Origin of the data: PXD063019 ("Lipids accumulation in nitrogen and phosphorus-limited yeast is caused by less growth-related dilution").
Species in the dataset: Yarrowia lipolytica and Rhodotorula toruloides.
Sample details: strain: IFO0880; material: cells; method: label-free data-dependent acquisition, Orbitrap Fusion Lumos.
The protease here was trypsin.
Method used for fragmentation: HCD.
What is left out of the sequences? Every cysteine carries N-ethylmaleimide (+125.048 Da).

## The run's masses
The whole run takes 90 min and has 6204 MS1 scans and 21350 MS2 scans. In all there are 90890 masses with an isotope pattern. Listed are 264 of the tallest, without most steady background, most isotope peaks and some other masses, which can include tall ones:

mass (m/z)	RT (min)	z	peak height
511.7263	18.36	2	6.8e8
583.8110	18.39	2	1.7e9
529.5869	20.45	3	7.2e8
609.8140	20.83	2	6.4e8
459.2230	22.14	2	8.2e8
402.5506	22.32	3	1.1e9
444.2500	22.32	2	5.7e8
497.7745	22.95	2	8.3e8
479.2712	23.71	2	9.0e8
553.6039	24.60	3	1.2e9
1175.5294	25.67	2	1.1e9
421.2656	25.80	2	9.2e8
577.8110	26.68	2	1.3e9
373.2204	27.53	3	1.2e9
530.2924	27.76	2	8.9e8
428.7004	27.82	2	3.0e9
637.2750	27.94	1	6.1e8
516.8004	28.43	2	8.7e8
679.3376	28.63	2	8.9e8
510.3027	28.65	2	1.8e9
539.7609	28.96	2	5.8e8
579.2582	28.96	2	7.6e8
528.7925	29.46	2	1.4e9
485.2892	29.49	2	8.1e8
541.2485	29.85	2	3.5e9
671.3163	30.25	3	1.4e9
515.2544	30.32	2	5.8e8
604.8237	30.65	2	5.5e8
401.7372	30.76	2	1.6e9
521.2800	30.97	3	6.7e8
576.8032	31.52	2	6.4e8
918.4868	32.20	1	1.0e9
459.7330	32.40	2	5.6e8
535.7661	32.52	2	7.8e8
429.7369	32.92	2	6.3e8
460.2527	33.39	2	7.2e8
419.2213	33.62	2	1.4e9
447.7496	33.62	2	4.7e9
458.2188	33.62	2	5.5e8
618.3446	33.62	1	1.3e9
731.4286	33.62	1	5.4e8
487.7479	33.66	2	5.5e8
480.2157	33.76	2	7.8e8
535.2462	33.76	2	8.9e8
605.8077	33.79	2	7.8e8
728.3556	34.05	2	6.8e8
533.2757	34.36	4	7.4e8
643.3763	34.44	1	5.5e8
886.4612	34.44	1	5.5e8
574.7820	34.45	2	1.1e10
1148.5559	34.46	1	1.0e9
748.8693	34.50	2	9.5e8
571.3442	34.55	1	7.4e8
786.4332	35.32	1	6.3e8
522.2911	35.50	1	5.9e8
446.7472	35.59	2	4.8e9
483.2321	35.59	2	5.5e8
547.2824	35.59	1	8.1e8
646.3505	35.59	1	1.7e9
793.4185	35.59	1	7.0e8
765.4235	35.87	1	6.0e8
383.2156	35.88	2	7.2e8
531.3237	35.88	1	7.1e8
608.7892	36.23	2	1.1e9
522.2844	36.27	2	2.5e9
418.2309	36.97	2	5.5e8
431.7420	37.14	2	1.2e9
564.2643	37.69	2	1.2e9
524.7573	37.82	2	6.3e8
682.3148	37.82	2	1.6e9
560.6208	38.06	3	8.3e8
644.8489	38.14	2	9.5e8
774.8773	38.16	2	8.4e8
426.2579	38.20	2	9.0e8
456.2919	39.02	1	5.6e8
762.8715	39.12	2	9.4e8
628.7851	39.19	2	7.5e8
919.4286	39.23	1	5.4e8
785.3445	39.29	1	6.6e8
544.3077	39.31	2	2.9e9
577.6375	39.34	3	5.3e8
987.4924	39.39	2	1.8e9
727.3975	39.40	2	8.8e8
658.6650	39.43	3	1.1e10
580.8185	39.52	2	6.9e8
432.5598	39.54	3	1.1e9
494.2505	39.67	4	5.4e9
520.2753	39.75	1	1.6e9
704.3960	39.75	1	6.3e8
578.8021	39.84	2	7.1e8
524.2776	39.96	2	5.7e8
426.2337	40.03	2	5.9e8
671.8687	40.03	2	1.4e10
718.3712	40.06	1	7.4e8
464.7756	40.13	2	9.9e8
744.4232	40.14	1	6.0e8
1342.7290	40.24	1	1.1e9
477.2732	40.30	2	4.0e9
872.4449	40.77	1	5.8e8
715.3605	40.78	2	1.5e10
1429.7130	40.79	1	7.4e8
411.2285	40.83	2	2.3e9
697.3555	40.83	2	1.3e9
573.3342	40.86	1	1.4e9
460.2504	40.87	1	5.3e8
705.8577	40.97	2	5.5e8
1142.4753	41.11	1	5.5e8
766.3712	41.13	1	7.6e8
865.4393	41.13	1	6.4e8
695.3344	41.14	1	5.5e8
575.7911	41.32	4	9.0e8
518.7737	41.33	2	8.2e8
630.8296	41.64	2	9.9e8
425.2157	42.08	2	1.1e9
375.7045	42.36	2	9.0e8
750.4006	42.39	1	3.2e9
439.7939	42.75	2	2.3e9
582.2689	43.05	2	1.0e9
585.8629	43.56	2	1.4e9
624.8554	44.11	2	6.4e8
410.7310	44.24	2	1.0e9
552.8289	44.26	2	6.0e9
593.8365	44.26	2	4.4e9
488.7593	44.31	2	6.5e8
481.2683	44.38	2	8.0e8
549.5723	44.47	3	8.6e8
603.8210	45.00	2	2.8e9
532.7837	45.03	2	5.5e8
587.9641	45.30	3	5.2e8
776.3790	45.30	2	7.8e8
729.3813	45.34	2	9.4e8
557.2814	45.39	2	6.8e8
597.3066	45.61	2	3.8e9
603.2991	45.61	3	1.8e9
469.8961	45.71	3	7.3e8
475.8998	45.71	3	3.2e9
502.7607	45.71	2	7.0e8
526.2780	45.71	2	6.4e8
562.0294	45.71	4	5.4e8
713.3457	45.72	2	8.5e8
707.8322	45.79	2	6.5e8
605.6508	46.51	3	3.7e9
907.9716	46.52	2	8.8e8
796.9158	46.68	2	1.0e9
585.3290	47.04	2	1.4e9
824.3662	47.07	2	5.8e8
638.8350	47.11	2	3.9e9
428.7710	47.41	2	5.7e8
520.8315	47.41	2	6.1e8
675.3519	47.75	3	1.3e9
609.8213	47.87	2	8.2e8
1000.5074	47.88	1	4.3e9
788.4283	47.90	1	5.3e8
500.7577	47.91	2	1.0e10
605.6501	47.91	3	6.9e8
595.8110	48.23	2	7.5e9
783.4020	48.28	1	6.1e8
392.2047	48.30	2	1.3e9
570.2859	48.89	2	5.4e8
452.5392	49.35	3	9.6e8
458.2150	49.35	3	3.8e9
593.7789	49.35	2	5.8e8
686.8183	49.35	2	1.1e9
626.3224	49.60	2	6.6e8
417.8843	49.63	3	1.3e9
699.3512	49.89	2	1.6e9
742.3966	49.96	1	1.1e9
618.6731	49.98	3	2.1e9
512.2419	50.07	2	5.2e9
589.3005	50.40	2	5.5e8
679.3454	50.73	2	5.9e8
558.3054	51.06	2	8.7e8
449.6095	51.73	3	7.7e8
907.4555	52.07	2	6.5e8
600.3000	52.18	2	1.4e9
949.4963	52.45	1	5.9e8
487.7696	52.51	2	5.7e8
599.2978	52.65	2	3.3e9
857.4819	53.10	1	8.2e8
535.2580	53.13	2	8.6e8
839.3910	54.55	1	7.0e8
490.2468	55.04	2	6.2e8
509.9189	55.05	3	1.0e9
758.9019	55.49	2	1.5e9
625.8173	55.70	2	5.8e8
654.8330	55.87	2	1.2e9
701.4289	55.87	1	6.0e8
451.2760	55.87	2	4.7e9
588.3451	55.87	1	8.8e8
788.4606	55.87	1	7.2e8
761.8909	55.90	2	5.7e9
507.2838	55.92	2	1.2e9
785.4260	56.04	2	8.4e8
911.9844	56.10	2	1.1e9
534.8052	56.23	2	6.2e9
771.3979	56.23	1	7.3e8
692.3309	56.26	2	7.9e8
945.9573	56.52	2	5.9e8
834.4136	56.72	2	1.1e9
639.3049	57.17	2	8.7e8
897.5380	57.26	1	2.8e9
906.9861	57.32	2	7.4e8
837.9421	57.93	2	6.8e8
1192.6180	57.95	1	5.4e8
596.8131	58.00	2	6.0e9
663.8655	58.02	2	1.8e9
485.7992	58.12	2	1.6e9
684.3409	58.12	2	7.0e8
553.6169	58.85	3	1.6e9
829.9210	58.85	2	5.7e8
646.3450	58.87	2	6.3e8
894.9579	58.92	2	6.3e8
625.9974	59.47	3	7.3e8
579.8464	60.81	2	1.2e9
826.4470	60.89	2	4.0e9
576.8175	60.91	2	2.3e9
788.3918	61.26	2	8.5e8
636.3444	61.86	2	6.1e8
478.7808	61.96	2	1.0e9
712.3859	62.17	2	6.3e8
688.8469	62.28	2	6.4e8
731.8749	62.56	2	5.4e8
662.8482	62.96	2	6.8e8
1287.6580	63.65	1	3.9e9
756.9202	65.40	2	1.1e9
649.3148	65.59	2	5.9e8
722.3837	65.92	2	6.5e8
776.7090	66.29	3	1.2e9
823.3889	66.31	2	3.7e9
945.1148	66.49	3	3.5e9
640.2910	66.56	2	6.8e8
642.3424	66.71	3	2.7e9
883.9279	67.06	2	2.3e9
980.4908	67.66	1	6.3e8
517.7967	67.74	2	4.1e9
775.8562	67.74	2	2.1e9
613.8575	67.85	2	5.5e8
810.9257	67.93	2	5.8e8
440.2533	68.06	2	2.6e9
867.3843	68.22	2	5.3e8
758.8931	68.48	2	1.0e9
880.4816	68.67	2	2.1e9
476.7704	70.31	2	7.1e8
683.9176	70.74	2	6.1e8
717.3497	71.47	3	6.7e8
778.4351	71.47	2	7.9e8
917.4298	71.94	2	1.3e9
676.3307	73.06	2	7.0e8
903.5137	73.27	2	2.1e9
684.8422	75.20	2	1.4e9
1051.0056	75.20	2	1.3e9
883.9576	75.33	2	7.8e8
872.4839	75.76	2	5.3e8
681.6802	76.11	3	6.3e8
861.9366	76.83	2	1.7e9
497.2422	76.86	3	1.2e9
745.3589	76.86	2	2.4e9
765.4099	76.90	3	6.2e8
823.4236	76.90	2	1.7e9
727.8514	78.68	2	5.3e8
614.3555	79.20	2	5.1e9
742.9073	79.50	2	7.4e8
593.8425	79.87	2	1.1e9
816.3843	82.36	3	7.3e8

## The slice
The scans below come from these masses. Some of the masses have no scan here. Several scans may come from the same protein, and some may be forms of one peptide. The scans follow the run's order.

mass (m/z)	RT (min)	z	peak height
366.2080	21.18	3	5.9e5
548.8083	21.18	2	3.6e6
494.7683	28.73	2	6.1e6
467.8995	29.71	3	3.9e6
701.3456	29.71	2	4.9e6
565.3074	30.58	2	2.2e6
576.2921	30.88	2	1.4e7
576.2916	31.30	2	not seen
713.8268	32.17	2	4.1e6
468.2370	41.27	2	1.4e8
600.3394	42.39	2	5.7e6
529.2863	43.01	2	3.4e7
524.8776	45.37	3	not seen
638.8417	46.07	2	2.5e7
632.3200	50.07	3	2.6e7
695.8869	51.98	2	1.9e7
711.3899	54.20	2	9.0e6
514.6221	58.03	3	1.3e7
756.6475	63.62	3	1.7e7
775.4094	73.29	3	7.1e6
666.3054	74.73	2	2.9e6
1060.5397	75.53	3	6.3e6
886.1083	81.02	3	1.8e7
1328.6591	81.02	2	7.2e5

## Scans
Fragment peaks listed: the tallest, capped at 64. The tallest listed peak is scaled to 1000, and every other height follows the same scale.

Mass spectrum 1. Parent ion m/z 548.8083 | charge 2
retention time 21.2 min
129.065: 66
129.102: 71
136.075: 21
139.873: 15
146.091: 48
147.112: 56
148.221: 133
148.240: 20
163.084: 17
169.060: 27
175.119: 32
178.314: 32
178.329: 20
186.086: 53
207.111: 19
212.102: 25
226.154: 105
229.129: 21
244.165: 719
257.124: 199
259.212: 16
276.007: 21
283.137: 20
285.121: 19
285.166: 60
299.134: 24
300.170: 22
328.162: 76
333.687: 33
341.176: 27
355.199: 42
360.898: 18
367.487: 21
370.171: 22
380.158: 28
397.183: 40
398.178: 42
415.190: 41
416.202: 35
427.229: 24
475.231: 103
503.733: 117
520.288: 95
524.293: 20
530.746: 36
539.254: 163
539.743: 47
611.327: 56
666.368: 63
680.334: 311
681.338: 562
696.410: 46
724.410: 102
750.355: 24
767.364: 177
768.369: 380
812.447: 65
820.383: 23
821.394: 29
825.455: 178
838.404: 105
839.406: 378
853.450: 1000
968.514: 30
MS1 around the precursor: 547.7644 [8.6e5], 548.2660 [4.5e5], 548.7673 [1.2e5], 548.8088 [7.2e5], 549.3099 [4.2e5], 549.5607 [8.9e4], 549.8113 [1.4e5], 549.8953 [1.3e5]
Peak assignments: 147.11 y1 +K, 244.17 y2 +P, 812.45 y8, 129.07 b2 +GA, 285.17 b3 +R, 524.29 b6 +PAA, 611.33 b7 +S, 724.41 b8 +L, 853.45 b9 +E, 427.23 b9^2+, 129.10 y1-H2O, 226.15 y2-H2O, 355.20 y3-H2O, 696.41 a8, 825.46 a9
Likeliest peptide: GARPAASLEPK 0.99
From: PolyA+ RNA export (AAT19DRAFT_8720, A0A2T0AI38)

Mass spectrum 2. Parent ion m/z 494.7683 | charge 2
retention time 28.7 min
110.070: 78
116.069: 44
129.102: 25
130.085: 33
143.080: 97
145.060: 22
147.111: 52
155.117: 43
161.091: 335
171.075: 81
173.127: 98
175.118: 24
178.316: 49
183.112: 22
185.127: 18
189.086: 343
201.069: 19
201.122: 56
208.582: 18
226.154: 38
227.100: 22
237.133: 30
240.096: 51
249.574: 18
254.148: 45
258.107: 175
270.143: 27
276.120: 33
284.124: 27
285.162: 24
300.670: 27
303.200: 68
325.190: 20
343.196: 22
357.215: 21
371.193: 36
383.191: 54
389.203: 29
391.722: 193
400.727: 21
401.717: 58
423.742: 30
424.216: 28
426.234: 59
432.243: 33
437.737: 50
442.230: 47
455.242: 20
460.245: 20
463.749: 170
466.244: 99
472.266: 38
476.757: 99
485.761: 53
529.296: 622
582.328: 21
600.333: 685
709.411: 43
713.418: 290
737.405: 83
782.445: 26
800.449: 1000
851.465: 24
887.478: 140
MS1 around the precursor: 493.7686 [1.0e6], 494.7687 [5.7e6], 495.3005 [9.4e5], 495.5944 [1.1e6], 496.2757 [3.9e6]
Peak assignments: 147.11 y1 +K, 303.20 y3 +GV, 432.24 y4 +E, 529.30 y5 +P, 600.33 y6 +A, 300.67 y6^2+, 713.42 y7 +L, 357.22 y7^2+, 800.45 y8 +S, 400.73 y8^2+, 887.48 y9 +S, 189.09 b2 +TS, 276.12 b3 +S, 389.20 b4 +L, 460.25 b5 +A, 129.10 y1-H2O, 130.09 y1-NH3, 582.33 y6-H2O, 782.45 y8-H2O, 391.72 y8-H2O^2+, 171.08 b2-H2O, 258.11 b3-H2O, 371.19 b4-H2O, 442.23 b5-H2O, 161.09 a2, 485.76 parent-H2O^2+, 173.13 int. SL-CO, 183.11 int. SL-H2O, 185.13 int. LA, 201.12 int. SL, 227.10 int. PE, 284.12 int. PEG, 383.19 int. PEGV
Likeliest peptide: TSSLAPEGVK 0.99
From: Uncharacterized protein (FGENESH: predicted gene_1.444, A0A0K3C6W4)

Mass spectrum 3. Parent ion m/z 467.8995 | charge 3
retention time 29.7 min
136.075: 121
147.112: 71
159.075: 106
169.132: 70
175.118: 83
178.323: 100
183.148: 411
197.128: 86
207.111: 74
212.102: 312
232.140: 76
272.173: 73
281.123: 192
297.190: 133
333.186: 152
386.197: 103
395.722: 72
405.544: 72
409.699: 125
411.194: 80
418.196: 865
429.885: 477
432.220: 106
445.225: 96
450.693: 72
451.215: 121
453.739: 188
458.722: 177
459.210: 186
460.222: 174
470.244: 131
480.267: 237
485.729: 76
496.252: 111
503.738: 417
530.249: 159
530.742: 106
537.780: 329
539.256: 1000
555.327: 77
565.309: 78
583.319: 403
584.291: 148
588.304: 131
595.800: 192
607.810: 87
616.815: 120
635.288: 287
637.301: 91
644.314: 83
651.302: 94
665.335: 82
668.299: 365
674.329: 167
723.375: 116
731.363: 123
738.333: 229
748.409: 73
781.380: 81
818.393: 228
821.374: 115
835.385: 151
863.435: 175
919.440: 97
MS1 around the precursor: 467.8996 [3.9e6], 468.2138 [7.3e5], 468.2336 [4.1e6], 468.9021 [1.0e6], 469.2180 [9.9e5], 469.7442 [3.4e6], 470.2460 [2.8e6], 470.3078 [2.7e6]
Peak assignments: 175.12 y1 +R, 232.14 y2 +G, 333.19 y3 +T, 470.24 y4 +H, 584.29 y5 +N, 731.36 y6 +F, 409.70 y7^2+ +S, 919.44 y8 +T, 460.22 y8^2+, 503.74 y9^2+ +S, 539.26 y10^2+ +A, 595.80 y11^2+ +I, 644.31 y12^2+ +P, 429.89 y12^3+, 212.10 b3 +GGP, 818.39 b9, 451.22 y8-H2O^2+, 530.25 y10-H2O^2+, 530.74 y10-NH3^2+
Likeliest peptide: GGPIASTSFNHTGR 0.99
From: PolyA+ RNA export (AAT19DRAFT_8720, A0A2T0AI38)

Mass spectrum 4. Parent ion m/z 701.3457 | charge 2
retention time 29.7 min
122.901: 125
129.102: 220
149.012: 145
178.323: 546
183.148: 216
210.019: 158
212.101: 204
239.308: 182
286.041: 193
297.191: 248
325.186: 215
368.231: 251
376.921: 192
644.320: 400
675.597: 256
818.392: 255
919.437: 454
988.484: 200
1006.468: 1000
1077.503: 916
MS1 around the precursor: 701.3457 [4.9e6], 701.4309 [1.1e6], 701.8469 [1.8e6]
Same neutral mass as scan 3, in a different charge state and at about the same time. The peaks in common include that scan's b3, b9, y8 and y12^2+.
Peak assignments: 919.44 y8, 1006.47 y9 +S, 1077.50 y10 +A, 644.32 y12^2+ +PI, 212.10 b3 +GGP, 325.19 b4 +I, 818.39 b9, 297.19 a4
Likeliest peptide: GGPIASTSFNHTGR 0.90
From: PolyA+ RNA export (AAT19DRAFT_8720, A0A2T0AI38)

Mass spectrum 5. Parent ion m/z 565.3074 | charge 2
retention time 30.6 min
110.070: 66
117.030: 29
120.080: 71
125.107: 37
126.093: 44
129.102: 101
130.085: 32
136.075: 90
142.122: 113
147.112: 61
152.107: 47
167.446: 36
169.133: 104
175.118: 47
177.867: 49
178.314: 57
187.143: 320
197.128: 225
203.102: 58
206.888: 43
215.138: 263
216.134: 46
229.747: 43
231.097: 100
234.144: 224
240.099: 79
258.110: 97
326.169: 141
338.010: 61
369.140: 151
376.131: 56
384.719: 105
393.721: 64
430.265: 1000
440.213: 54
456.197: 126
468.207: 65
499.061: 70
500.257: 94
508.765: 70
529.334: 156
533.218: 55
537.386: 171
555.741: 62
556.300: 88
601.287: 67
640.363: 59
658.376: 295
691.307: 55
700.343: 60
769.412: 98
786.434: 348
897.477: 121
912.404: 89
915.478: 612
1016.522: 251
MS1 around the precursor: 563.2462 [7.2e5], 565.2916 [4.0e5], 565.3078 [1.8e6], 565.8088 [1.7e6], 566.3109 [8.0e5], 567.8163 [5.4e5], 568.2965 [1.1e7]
Peak assignments: 147.11 y1 +K, 234.14 y2 +S, 430.27 y4 +PV, 529.33 y5 +V, 658.38 y6 +E, 786.43 y7 +Q, 393.72 y7^2+, 915.48 y8 +E, 1016.52 y9 +T, 508.77 y9^2+, 215.14 b2 +LT, 601.29 b5 +EQE, 700.34 b6 +V, 129.10 y1-H2O, 130.09 y1-NH3, 216.13 y2-H2O, 640.36 y6-H2O, 769.41 y7-NH3, 384.72 y7-H2O^2+, 500.26 y9-NH3^2+, 197.13 b2-H2O, 326.17 b3-H2O, 187.14 a2, 556.30 parent-H2O^2+, 203.10 int. TE-CO, 231.10 int. TE, 240.10 int. EQ-H2O, 258.11 int. EQ
Likeliest peptide: LTEQEVPVSK 0.99
From: HECT-type E3 ubiquitin transferase (FGENESH: predicted gene_6.181, A0A0K3CEP6)

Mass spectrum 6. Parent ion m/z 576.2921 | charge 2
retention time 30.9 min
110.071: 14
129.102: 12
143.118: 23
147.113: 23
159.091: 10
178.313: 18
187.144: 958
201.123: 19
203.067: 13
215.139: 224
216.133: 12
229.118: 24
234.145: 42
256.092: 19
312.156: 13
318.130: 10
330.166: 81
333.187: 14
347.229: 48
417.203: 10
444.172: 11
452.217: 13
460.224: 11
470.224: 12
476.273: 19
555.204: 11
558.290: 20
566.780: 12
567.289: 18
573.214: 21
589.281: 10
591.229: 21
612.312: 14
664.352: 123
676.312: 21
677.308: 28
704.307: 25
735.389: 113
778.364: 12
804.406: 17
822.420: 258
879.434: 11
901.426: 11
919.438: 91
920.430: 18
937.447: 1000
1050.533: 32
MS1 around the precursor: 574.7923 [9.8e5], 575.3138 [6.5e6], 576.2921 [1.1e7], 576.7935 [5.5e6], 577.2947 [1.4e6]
Peak assignments: 147.11 y1 +K, 234.15 y2 +S, 347.23 y3 +L, 476.27 y4 +E, 664.35 y6 +ST, 735.39 y7 +A, 822.42 y8 +S, 937.45 y9 +D, 1050.53 y10 +L, 215.14 b2 +TL, 330.17 b3 +D, 417.20 b4 +S, 676.31 b7 +AST, 129.10 y1-H2O, 216.13 y2-H2O, 804.41 y8-H2O, 919.44 y9-H2O, 920.43 y9-NH3, 460.22 y9-H2O^2+, 312.16 b3-H2O, 470.22 b5-H2O, 187.14 a2, 567.29 parent-H2O^2+, 201.12 int. LS, 203.07 int. DS, 229.12 int. LD, 318.13 int. STE
Likeliest peptide: TLDSASTELSK 0.99
From: BY PROTMAP: gi|472585499|gb|EMS23053.1| HSP20-like chaperone domain protein [Rhodosporidium toruloides NP11] gi|647399387|emb|CDR44125.1| RHTO0S09e00144g1_1 [Rhodosporidium toruloides] (FGENESH: predicted gene_11.334, A0A0K3CMR5)

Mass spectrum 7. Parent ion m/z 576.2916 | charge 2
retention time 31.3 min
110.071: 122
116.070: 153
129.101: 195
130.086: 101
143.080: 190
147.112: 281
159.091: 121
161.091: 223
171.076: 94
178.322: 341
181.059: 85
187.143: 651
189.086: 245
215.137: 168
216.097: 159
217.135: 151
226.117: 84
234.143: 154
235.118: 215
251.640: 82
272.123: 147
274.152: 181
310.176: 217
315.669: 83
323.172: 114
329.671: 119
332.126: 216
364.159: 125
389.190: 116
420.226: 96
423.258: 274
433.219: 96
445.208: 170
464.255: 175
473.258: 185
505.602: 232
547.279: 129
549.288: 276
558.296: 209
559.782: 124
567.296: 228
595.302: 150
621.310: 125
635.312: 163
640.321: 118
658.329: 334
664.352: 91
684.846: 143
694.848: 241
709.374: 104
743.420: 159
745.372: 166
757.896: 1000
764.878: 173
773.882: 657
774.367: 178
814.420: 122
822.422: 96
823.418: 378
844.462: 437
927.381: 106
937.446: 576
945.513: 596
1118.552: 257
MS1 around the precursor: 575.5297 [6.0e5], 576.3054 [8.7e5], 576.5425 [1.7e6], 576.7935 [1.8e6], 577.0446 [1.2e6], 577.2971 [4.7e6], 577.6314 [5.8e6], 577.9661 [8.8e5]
The same precursor as scan 6 and at about the same time. The peaks in common include that scan's b2, y1, y2, y6, y8 and y9.
Peak assignments: 147.11 y1 +K, 234.14 y2 +S, 664.35 y6, 822.42 y8 +SA, 937.45 y9 +D, 215.14 b2 +TL, 129.10 y1-H2O, 130.09 y1-NH3, 187.14 a2, 567.30 parent-H2O^2+
Likeliest peptide: TLDSASTELSK 0.99
From: BY PROTMAP: gi|472585499|gb|EMS23053.1| HSP20-like chaperone domain protein [Rhodosporidium toruloides NP11] gi|647399387|emb|CDR44125.1| RHTO0S09e00144g1_1 [Rhodosporidium toruloides] (FGENESH: predicted gene_11.334, A0A0K3CMR5)

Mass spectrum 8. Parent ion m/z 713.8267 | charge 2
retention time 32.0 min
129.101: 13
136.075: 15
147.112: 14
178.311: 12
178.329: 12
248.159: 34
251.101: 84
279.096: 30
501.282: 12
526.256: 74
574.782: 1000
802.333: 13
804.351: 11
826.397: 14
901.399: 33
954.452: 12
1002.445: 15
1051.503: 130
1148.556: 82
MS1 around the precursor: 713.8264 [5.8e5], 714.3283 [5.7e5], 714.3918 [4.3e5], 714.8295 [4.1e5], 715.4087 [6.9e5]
Peak assignments: 147.11 y1 +K, 248.16 y2 +T, 826.40 y7, 954.45 y8 +Q, 1051.50 y9 +P, 526.26 y9^2+, 1148.56 y10 +P, 574.78 y10^2+, 279.10 b2 +DY, 129.10 y1-H2O, 251.10 a2, 136.08 imm. Y
Likeliest peptide: DYPPQDNSYVTK 0.99
From: Mitochondrial Rho GTPase 1 (Rt10032_c13g5181, A0A511KNR1)

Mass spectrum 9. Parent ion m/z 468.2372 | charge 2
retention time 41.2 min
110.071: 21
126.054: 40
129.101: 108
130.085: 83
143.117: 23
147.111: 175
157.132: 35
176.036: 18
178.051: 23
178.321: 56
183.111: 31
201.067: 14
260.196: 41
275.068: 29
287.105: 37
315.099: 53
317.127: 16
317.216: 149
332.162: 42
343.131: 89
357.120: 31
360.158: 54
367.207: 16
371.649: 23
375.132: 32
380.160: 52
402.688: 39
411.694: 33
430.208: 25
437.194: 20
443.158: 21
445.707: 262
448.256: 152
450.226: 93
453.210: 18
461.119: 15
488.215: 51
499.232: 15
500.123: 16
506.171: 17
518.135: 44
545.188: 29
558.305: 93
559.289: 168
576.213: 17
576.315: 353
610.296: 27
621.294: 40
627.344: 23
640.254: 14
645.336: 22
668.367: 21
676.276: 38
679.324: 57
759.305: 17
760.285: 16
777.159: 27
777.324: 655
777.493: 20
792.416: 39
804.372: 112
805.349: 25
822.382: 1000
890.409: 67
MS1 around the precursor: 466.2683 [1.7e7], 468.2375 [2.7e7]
Peak assignments: none made
Likeliest peptide: none found

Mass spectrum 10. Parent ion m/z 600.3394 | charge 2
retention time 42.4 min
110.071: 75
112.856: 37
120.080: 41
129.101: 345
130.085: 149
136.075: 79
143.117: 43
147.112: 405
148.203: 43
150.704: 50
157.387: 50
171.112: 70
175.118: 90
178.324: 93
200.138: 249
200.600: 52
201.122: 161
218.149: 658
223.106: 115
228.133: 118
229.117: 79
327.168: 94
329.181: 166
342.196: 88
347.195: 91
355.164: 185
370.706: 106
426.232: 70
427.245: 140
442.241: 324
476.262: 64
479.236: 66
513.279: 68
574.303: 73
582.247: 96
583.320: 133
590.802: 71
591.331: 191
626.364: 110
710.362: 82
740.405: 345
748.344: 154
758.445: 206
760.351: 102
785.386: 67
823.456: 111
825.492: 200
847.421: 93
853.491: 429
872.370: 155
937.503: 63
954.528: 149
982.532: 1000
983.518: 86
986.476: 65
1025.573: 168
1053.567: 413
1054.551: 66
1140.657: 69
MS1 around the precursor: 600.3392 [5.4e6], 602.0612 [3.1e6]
Peak assignments: 147.11 y1 +K, 218.15 y2 +A, 347.20 y3 +E, 758.45 y8, 442.24 b4, 513.28 b5 +A, 626.36 b6 +L, 342.20 b7^2+ +G, 740.41 b8 +G, 370.71 b8^2+, 853.49 b9 +I, 427.25 b9^2+, 982.53 b10 +E, 1053.57 b11 +A, 129.10 y1-H2O, 130.09 y1-NH3, 200.14 y2-H2O, 201.12 y2-NH3, 329.18 y3-H2O, 1025.57 y11-H2O, 825.49 a9, 591.33 parent-H2O^2+, 143.12 int. LG-CO, 171.11 int. LG, 228.13 int. LGG
Likeliest peptide: RLGDALGGIEAK 0.99
From: HECT-type E3 ubiquitin transferase (FGENESH: predicted gene_6.181, A0A0K3CEP6)

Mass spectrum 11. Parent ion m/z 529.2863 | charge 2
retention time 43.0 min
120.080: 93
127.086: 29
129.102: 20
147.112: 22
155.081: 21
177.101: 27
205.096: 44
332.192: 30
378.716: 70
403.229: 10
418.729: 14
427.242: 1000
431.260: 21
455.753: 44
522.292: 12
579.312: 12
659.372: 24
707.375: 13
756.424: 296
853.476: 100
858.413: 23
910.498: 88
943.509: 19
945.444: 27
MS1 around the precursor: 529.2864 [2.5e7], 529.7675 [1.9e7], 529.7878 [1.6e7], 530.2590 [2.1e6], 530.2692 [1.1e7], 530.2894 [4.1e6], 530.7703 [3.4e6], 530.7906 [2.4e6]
Peak assignments: 147.11 y1 +K, 332.19 y3 +GQ, 431.26 y4 +V, 659.37 y6 +EV, 756.42 y7 +P, 378.72 y7^2+, 853.48 y8 +P, 427.24 y8^2+, 910.50 y9 +G, 455.75 y9^2+, 205.10 b2 +FG, 129.10 y1-H2O, 418.73 y8-NH3^2+, 177.10 a2, 127.09 int. GP-CO, 155.08 int. GP, 522.29 int. PPEVV, 579.31 int. PPEVVG, 120.08 imm. F
Likeliest peptide: FGPPEVVGQK 0.99
From: RHTO0S01e09758g1_1 (RHTO0S_01e09758g, A0A061AKS6)

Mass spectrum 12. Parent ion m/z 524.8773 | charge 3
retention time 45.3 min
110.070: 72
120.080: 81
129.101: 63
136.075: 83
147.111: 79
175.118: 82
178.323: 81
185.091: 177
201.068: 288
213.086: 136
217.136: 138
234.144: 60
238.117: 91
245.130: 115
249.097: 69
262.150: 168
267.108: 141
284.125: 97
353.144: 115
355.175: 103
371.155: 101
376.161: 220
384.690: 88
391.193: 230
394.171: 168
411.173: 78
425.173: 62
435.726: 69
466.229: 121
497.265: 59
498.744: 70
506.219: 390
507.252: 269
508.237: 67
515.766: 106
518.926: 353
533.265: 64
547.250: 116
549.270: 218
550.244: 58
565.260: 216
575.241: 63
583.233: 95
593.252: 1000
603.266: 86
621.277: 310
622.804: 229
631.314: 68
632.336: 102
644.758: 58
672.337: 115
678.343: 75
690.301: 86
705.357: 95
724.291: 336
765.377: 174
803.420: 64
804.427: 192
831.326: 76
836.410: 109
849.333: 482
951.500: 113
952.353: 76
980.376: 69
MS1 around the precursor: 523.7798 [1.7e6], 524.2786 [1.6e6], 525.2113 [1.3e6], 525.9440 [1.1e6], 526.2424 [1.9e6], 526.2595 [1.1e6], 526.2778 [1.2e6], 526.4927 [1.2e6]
Peak assignments: 175.12 y1 +R, 262.15 y2 +S, 391.19 y3 +E, 506.22 y4 +D, 593.25 y5 +S, 724.29 y6 +M, 952.35 y7 +C, 267.11 b2 +EH, 550.24 b4 +PW, 621.28 b5 +A, 849.33 b6 +C, 425.17 b6^2+, 980.38 b7 +M, 575.24 y5-H2O, 644.76 y10-H2O^2+, 249.10 b2-H2O, 603.27 b5-H2O, 831.33 b6-H2O, 355.18 int. PWA, 583.23 int. PWAC, 110.07 imm. H
Likeliest peptide: EHPWACMSDESR 0.99
From: Proteophosphoglycan ppg4 (FGENESH: predicted gene_7.2, A0A0K3CKM2)

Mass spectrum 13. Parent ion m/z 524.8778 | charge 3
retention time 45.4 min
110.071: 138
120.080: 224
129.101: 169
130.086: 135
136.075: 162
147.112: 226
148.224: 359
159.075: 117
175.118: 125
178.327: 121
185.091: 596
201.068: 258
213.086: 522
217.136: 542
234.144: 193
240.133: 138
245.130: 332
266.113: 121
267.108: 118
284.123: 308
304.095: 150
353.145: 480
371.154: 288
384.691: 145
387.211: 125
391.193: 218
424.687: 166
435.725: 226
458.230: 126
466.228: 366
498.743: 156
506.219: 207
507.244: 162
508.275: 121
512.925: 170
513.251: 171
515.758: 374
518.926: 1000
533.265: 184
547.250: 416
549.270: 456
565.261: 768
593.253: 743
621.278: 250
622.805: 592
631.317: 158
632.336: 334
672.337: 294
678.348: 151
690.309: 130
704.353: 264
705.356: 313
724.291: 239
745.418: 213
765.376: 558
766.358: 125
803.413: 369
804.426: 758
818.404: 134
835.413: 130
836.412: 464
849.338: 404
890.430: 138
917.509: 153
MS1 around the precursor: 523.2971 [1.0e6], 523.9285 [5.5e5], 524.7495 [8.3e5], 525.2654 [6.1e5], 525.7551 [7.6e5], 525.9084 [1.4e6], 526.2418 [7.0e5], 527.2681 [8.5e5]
Same precursor as scan 12 and at about the same time. Recurring here: that scan's b2, b5, b6, y1, y3, y4, y5 and y6.
Peak assignments: 175.12 y1 +R, 391.19 y3 +ES, 506.22 y4 +D, 593.25 y5 +S, 724.29 y6 +M, 267.11 b2 +EH, 621.28 b5 +PWA, 849.34 b6 +C, 110.07 imm. H
Likeliest peptide: EHPWACMSDESR 0.90
From: Proteophosphoglycan ppg4 (FGENESH: predicted gene_7.2, A0A0K3CKM2)

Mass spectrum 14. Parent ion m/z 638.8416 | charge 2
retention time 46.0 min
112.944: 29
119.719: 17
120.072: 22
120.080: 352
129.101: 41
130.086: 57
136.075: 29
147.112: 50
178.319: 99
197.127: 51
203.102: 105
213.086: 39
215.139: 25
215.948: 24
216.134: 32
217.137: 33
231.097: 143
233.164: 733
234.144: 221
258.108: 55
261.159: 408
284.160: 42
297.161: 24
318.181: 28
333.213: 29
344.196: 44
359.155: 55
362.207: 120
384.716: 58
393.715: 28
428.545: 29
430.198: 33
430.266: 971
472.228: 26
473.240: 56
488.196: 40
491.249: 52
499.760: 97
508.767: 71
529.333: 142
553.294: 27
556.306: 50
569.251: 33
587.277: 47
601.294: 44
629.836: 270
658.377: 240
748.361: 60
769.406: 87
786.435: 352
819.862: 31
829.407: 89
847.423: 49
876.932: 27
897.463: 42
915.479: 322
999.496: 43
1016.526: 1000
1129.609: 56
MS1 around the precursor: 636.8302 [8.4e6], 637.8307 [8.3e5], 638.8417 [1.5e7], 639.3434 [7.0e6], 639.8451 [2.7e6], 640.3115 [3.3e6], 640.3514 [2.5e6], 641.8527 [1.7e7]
Against scan 5, the neutral mass is about 147.07 Da heavier. Shared peaks include scan 5's y2, y4, y5, y6, y7, y8, y9 and y9^2+. Moved by the same mass: scan 5's b2 to 362.21 (b3 here), b6 to 847.42 (b7 here).
Peak assignments: 147.11 y1 +K, 234.14 y2 +S, 333.21 y3 +V, 430.27 y4 +P, 529.33 y5 +V, 658.38 y6 +E, 786.44 y7 +Q, 915.48 y8 +E, 1016.53 y9 +T, 508.77 y9^2+, 1129.61 y10 +L, 261.16 b2 +FL, 362.21 b3 +T, 491.25 b4 +E, 847.42 b7 +QEV, 129.10 y1-H2O, 130.09 y1-NH3, 216.13 y2-H2O, 769.41 y7-NH3, 384.72 y7-H2O^2+, 897.46 y8-H2O, 999.50 y9-NH3, 499.76 y9-H2O^2+, 556.31 y10-H2O^2+, 344.20 b3-H2O, 473.24 b4-H2O, 601.29 b5-H2O, 829.41 b7-H2O, 233.16 a2, 629.84 parent-H2O^2+, 197.13 int. VP, 203.10 int. TE-CO, 213.09 int. TE-H2O, 215.14 int. LT, 231.10 int. TE, 258.11 int. EQ, 284.16 int. PVS, 359.16 int. TEQ, 488.20 int. TEQE, 120.08 imm. F
Likeliest peptide: FLTEQEVPVSK 0.99
From: HECT-type E3 ubiquitin transferase (FGENESH: predicted gene_6.181, A0A0K3CEP6)

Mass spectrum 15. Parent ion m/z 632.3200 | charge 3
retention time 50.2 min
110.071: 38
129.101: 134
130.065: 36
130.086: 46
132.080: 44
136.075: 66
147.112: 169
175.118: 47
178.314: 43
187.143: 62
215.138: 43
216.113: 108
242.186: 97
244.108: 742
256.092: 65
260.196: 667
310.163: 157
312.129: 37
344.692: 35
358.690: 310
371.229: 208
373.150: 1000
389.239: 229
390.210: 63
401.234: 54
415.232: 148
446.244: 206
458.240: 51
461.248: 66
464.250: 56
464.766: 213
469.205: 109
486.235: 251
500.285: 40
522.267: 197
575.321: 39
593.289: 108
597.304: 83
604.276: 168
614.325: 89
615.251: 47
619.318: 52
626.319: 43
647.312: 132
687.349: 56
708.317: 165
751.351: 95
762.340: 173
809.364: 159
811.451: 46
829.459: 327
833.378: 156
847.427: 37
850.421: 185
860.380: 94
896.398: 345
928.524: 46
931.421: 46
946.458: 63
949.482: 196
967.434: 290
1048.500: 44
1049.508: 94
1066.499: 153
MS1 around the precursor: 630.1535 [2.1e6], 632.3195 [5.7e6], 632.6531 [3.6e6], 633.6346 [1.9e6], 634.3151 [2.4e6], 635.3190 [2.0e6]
Peak assignments: 175.12 y1 +R, 464.25 y4 +STT, 593.29 y5 +E, 708.32 y6 +D, 809.36 y7 +T, 896.40 y8 +S, 967.43 y9 +A, 1066.50 y10 +V, 687.35 y13^2+ +PPI, 312.13 b3 +SHS, 522.27 b5 +PL, 619.32 b6 +P, 310.16 b6^2+, 358.69 b7^2+ +P, 829.46 b8 +I, 415.23 b8^2+, 928.52 b9 +V, 464.77 b9^2+, 500.29 b10^2+ +A, 1048.50 y10-H2O, 811.45 b8-H2O, 626.32 parent-H2O^3+, 371.23 int. IVAS, 110.07 imm. H
Likeliest peptide: SHSPLPPIVASTDESTTR 0.99
From: BY PROTMAP: gi|472585499|gb|EMS23053.1| HSP20-like chaperone domain protein [Rhodosporidium toruloides NP11] gi|647399387|emb|CDR44125.1| RHTO0S09e00144g1_1 [Rhodosporidium toruloides] (FGENESH: predicted gene_11.334, A0A0K3CMR5)

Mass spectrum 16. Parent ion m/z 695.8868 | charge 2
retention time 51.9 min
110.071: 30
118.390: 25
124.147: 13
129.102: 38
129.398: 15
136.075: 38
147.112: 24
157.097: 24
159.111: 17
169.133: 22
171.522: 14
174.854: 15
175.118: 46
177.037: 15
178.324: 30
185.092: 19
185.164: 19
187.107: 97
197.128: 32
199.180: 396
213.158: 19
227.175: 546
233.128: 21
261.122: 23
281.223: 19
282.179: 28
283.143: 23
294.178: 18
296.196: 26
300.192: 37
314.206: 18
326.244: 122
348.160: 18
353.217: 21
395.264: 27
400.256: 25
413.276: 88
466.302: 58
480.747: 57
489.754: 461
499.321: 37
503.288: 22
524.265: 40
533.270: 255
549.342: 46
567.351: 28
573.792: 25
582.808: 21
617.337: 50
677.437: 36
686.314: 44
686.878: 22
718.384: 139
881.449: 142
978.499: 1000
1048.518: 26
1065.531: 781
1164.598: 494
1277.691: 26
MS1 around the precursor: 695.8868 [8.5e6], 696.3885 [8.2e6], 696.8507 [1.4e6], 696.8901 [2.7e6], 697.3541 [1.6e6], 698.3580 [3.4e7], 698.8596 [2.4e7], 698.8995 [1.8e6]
Peak assignments: 175.12 y1 +R, 503.29 y4 +TNI, 617.34 y5 +N, 718.38 y6 +T, 881.45 y7 +Y, 978.50 y8 +P, 489.75 y8^2+, 1065.53 y9 +S, 533.27 y9^2+, 1164.60 y10 +V, 582.81 y10^2+, 1277.69 y11 +L, 227.18 b2 +IL, 326.24 b3 +V, 413.28 b4 +S, 480.75 y8-H2O^2+, 524.27 y9-H2O^2+, 395.26 b4-H2O, 199.18 a2, 686.88 parent-H2O^2+, 157.10 int. SP-CO, 159.11 int. VS-CO, 185.09 int. SP, 185.16 int. LV-CO, 187.11 int. VS, 213.16 int. LV, 233.13 int. PY-CO, 261.12 int. PY, 282.18 int. LVS-H2O, 300.19 int. LVS, 136.08 imm. Y
Likeliest peptide: ILVSPYTNTNIR 0.99
From: AP-1 complex subunit gamma (Rt10032_c12g4813, A0A511KLP7)

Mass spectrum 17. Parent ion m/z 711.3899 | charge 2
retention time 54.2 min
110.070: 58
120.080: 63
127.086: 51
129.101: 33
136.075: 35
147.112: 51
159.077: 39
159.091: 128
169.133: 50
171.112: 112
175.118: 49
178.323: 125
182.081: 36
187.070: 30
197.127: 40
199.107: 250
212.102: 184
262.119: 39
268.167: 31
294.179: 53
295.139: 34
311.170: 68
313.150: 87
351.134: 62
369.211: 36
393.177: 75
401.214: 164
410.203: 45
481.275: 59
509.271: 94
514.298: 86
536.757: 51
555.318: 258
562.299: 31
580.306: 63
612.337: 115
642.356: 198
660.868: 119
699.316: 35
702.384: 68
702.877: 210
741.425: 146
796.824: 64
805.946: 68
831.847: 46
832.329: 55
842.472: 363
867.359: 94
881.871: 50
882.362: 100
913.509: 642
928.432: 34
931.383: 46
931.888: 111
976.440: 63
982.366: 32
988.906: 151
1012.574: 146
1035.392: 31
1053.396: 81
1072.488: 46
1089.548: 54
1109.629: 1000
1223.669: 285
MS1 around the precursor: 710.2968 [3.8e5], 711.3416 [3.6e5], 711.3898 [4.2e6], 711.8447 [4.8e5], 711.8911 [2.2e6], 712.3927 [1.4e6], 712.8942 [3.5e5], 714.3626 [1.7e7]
Peak assignments: 175.12 y1 +R, 401.21 y3 +PE, 514.30 y4 +L, 642.36 y5 +Q, 741.43 y6 +V, 842.47 y7 +T, 913.51 y8 +A, 1012.57 y9 +V, 1109.63 y10 +P, 555.32 y10^2+, 1223.67 y11 +N, 612.34 y11^2+, 660.87 y12^2+ +P, 199.11 b2 +TP, 313.15 b3 +N, 410.20 b4 +P, 509.27 b5 +V, 580.31 b6 +A, 295.14 b3-H2O, 393.18 b4-NH3, 562.30 b6-H2O, 171.11 a2, 481.28 a5, 702.38 parent-H2O^2+, 702.88 parent-NH3^2+, 169.13 int. PV-CO, 197.13 int. PV, 212.10 int. PN, 268.17 int. PVA, 311.17 int. NPV, 369.21 int. PVAT
Likeliest peptide: TPNPVATVQLPER 0.99
From: PolyA+ RNA export (AAT19DRAFT_8720, A0A2T0AI38)

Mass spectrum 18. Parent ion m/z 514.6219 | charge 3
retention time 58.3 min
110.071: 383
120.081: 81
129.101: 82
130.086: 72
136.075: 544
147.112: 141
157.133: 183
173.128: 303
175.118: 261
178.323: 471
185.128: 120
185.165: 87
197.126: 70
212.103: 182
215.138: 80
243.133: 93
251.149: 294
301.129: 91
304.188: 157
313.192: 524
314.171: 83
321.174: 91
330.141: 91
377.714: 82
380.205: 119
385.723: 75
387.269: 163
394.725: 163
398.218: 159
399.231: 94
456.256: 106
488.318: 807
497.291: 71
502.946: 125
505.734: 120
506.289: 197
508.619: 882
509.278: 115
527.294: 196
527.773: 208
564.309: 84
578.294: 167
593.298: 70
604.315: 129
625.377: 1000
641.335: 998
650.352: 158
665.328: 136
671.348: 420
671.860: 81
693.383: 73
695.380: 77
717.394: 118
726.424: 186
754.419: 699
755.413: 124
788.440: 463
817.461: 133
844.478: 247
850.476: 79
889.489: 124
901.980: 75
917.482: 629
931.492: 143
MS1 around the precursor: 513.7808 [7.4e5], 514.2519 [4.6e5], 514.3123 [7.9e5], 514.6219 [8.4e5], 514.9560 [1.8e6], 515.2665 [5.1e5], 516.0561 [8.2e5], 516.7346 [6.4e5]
Peak assignments: 175.12 y1 +R, 387.27 y3 +IV, 488.32 y4 +T, 625.38 y5 +H, 313.19 y5^2+, 788.44 y6 +Y, 394.73 y6^2+, 693.38 y12^2+, 456.26 b4, 527.29 b5 +A, 641.34 b6 +N, 321.17 b6^2+, 754.42 b7 +L, 377.71 b7^2+, 917.48 b8 +Y, 527.77 b9^2+ +H, 578.29 b10^2+ +T, 304.19 y5-H2O^2+, 509.28 b5-H2O, 726.42 a7, 889.49 a8, 508.62 parent-H2O^3+, 157.13 int. LA-CO, 185.13 int. LA, 197.13 int. TI-H2O, 215.14 int. TI, 243.13 int. EL, 301.13 int. YH, 314.17 int. ELA, 110.07 imm. H, 136.08 imm. Y
Likeliest peptide: RGELANLYHTIVR 0.99
From: a variant or close relative of Mitochondrial Rho GTPase 1 (Rt10032_c13g5181, A0A511KNR1)

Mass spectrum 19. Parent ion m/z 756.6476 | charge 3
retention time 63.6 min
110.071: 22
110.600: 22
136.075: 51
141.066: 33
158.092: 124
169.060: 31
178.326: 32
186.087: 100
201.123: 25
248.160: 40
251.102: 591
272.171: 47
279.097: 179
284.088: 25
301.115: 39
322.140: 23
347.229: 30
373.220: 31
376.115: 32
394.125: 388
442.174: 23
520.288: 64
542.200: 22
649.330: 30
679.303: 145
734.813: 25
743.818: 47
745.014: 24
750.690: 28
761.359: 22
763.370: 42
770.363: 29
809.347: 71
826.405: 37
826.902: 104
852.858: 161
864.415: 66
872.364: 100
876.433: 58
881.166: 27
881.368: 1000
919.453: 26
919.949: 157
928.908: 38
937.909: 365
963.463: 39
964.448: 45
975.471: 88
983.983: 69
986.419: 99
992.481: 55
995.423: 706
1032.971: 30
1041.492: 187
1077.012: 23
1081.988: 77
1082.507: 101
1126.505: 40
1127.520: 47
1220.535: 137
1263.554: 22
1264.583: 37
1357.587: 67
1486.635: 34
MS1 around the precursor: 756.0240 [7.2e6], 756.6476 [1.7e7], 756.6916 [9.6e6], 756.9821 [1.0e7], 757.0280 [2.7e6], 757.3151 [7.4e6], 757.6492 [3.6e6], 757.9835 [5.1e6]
Peak assignments: 272.17 y2 +PR, 373.22 y3 +T, 520.29 y4 +F, 649.33 y5 +E, 763.37 y6 +N, 864.42 y7 +T, 992.48 y8 +Q, 1220.54 y9 +C, 1357.59 y10 +H, 679.30 y10^2+, 1486.64 y11 +E, 743.82 y11^2+, 809.35 y12^2+ +M, 852.86 y13^2+ +S, 881.37 y14^2+ +G, 937.91 y15^2+ +L, 995.42 y16^2+ +D, 279.10 b2 +DY, 394.13 b3 +D, 158.09 y1-NH3, 734.81 y11-H2O^2+, 872.36 y14-H2O^2+, 928.91 y15-H2O^2+, 986.42 y16-H2O^2+, 376.12 b3-H2O, 251.10 a2, 110.07 imm. H, 136.08 imm. Y
Likeliest peptide: DYDLGSMEHCQTNEFTPR 0.99
From: HECT-type E3 ubiquitin transferase (FGENESH: predicted gene_6.181, A0A0K3CEP6)

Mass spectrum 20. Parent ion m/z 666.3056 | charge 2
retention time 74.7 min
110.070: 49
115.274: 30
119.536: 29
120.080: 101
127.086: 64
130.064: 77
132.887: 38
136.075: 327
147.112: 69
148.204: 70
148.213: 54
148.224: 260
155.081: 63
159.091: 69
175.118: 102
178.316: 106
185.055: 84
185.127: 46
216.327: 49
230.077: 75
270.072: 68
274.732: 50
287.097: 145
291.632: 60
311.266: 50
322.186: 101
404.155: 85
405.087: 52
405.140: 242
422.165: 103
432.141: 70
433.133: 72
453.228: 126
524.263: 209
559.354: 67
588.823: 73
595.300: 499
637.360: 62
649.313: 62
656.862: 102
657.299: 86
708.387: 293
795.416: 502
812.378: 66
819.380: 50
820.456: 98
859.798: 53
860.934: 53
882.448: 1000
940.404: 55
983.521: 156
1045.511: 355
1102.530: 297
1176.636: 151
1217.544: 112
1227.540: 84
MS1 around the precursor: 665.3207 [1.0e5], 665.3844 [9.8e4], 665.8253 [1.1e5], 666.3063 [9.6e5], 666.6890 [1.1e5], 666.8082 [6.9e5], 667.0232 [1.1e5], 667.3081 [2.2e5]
Peak assignments: 175.12 y1 +R, 322.19 y2 +F, 453.23 y3 +M, 524.26 y4 +A, 595.30 y5 +A, 708.39 y6 +I, 795.42 y7 +S, 882.45 y8 +S, 1045.51 y9 +Y, 1102.53 y10 +G, 230.08 b2 +NN(deam), 287.10 b3 +G, 270.07 b3-NH3, 433.13 b4-NH3, 657.30 parent-H2O^2+, 185.13 int. IA, 120.08 imm. F, 136.08 imm. Y
Likeliest peptide: NN(deam)GYSSIAAMFR 0.90; or N(deam)NGYSSIAAMFR 0.05
From: HECT-type E3 ubiquitin transferase (FGENESH: predicted gene_6.181, A0A0K3CEP6)

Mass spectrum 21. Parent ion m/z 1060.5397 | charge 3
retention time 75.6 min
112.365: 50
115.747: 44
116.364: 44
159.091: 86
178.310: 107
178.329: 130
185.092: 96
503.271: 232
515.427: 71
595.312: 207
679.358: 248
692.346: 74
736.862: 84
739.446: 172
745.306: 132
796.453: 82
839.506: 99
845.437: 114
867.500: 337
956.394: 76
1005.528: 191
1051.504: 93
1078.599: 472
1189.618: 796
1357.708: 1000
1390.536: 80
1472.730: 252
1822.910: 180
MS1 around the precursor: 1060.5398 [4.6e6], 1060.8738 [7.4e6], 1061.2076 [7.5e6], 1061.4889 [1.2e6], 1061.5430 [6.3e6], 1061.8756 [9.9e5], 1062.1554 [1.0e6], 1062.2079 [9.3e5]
Peak assignments: 1005.53 y9, 503.27 y9^2+, 1189.62 y11 +PS, 595.31 y11^2+, 1357.71 y13 +PA, 679.36 y13^2+, 1472.73 y14 +D, 736.86 y14^2+, 1051.50 y20^2+, 739.45 b7, 796.45 b8 +G, 867.50 b9 +A, 1078.60 b11 +PN, 1822.91 b18, 845.44 b17-H2O^2+, 839.51 a9, 185.09 int. PS, 159.09 imm. W
Likeliest peptide: RPSLATIGAPNPSTGTWDPAPSPTITAEAFR 0.90
From: Uncharacterized protein (FGENESH: predicted gene_1.444, A0A0K3C6W4)

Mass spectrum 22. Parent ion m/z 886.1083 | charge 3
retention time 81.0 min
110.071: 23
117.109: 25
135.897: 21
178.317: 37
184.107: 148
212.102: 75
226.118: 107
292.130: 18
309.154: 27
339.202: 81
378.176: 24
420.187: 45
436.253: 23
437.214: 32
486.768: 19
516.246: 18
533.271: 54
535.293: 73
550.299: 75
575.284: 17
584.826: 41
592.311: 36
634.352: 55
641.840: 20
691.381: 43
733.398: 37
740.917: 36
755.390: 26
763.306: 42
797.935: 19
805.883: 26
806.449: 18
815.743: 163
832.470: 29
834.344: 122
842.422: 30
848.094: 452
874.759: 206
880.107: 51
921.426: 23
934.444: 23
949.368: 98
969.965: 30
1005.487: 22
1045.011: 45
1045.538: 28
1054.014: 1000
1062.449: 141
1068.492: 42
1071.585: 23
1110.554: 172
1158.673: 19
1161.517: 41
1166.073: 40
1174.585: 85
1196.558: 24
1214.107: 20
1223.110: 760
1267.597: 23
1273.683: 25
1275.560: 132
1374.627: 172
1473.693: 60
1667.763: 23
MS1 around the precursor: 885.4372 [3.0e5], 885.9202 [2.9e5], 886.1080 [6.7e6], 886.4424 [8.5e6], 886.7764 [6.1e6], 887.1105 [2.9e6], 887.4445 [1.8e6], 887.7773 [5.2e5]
Peak assignments: 763.31 y6, 834.34 y7 +A, 949.37 y8 +D, 1062.45 y9 +L, 1161.52 y10 +V, 1275.56 y11 +N, 1374.63 y12 +V, 1473.69 y13 +V, 805.88 y14^2+ +H, 1667.76 y15 +G, 934.44 y17^2+ +SL, 969.97 y18^2+ +A, 1005.49 y19^2+ +A, 1054.01 y20^2+ +P, 1110.55 y21^2+ +I, 1174.59 y22^2+ +Q, 1223.11 y23^2+ +P, 815.74 y23^3+, 848.09 y24^3+ +P, 212.10 b2 +NP, 309.15 b3 +P, 437.21 b4 +Q, 550.30 b5 +I, 592.31 b12^2+, 641.84 b13^2+ +V, 691.38 b14^2+ +V, 797.94 b16^2+ +NV, 1045.01 y20-H2O^2+, 1166.07 y22-NH3^2+, 1214.11 y23-H2O^2+, 292.13 b3-NH3, 420.19 b4-NH3, 533.27 b5-NH3, 184.11 a2, 880.11 parent-H2O^3+, 226.12 int. PQ, 339.20 int. PQI, 436.25 int. PPQI, 110.07 imm. H
Likeliest peptide: NPPQIPAASLGHVVNVLDAGECSSR 0.99
From: HECT-type E3 ubiquitin transferase (FGENESH: predicted gene_6.181, A0A0K3CEP6)

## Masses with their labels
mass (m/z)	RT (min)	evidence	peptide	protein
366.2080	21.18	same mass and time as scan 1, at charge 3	GARPAASLEPK	PolyA+ RNA export (A0A2T0AI38)
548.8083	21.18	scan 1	GARPAASLEPK	PolyA+ RNA export (A0A2T0AI38)
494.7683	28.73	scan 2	TSSLAPEGVK	Uncharacterized protein (A0A0K3C6W4)
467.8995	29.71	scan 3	GGPIASTSFNHTGR	PolyA+ RNA export (A0A2T0AI38)
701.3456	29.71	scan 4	GGPIASTSFNHTGR	PolyA+ RNA export (A0A2T0AI38)
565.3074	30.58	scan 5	LTEQEVPVSK	HECT-type E3 ubiquitin transferase (A0A0K3CEP6)
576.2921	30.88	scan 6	TLDSASTELSK	BY PROTMAP: gi|472585499|gb|EMS23053.1| HSP20-like chaperone domain protein [Rhodosporidium toruloides NP11] gi|647399387|emb|CDR44125.1| RHTO0S09e00144g1_1 [Rhodosporidium toruloides] (A0A0K3CMR5)
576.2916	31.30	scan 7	TLDSASTELSK	BY PROTMAP: gi|472585499|gb|EMS23053.1| HSP20-like chaperone domain protein [Rhodosporidium toruloides NP11] gi|647399387|emb|CDR44125.1| RHTO0S09e00144g1_1 [Rhodosporidium toruloides] (A0A0K3CMR5)
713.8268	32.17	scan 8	DYPPQDNSYVTK	Mitochondrial Rho GTPase 1 (A0A511KNR1)
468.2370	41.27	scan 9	not assigned	-
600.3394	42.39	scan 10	RLGDALGGIEAK	HECT-type E3 ubiquitin transferase (A0A0K3CEP6)
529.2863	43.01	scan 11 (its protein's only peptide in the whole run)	FGPPEVVGQK	RHTO0S01e09758g1_1 (A0A061AKS6) (rests on one peptide)
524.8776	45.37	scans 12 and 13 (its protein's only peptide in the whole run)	EHPWACMSDESR	Proteophosphoglycan ppg4 (A0A0K3CKM2) (rests on one peptide)
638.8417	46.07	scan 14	FLTEQEVPVSK	HECT-type E3 ubiquitin transferase (A0A0K3CEP6)
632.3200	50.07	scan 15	SHSPLPPIVASTDESTTR	BY PROTMAP: gi|472585499|gb|EMS23053.1| HSP20-like chaperone domain protein [Rhodosporidium toruloides NP11] gi|647399387|emb|CDR44125.1| RHTO0S09e00144g1_1 [Rhodosporidium toruloides] (A0A0K3CMR5)
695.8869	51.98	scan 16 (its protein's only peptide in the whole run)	ILVSPYTNTNIR	AP-1 complex subunit gamma (A0A511KLP7) (rests on one peptide)
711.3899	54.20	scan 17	TPNPVATVQLPER	PolyA+ RNA export (A0A2T0AI38)
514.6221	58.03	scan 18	RGELANLYHTIVR	a variant or close relative of Mitochondrial Rho GTPase 1 (A0A511KNR1)
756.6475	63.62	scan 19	DYDLGSMEHCQTNEFTPR	HECT-type E3 ubiquitin transferase (A0A0K3CEP6)
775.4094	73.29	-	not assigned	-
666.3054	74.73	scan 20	NN(deam)GYSSIAAMFR (site uncertain)	HECT-type E3 ubiquitin transferase (A0A0K3CEP6)
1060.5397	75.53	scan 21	RPSLATIGAPNPSTGTWDPAPSPTITAEAFR	Uncharacterized protein (A0A0K3C6W4)
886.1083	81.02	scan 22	NPPQIPAASLGHVVNVLDAGECSSR	HECT-type E3 ubiquitin transferase (A0A0K3CEP6)
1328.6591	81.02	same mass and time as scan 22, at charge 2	NPPQIPAASLGHVVNVLDAGECSSR	HECT-type E3 ubiquitin transferase (A0A0K3CEP6)

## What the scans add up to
- Scans 1, 3, 4 and 17: 3 peptides of PolyA+ RNA export (AAT19DRAFT_8720, A0A2T0AI38). These scans cover residues 63-73, 200-212 and 349-362 of its 403 residues.
- Scans 2 and 21: 2 peptides of Uncharacterized protein (FGENESH: predicted gene_1.444, A0A0K3C6W4). These scans cover residues 234-264 and 526-535 of its 1153 residues.
- Scans 5, 10, 14, 19, 20 and 22: 6 peptides of HECT-type E3 ubiquitin transferase (FGENESH: predicted gene_6.181, A0A0K3CEP6). These scans cover residues 72-89, 867-878, 3079-3089, 3209-3233 and 3357-3368 of its 3819 residues.
- Scans 6, 7 and 15: 2 peptides of BY PROTMAP: gi|472585499|gb|EMS23053.1| HSP20-like chaperone domain protein [Rhodosporidium toruloides NP11] gi|647399387|emb|CDR44125.1| RHTO0S09e00144g1_1 [Rhodosporidium toruloides] (FGENESH: predicted gene_11.334, A0A0K3CMR5). These scans cover residues 680-708 of its 805 residues.
- Scans 8 and 18: 2 peptides of Mitochondrial Rho GTPase 1 (Rt10032_c13g5181, A0A511KNR1) or of its close relatives.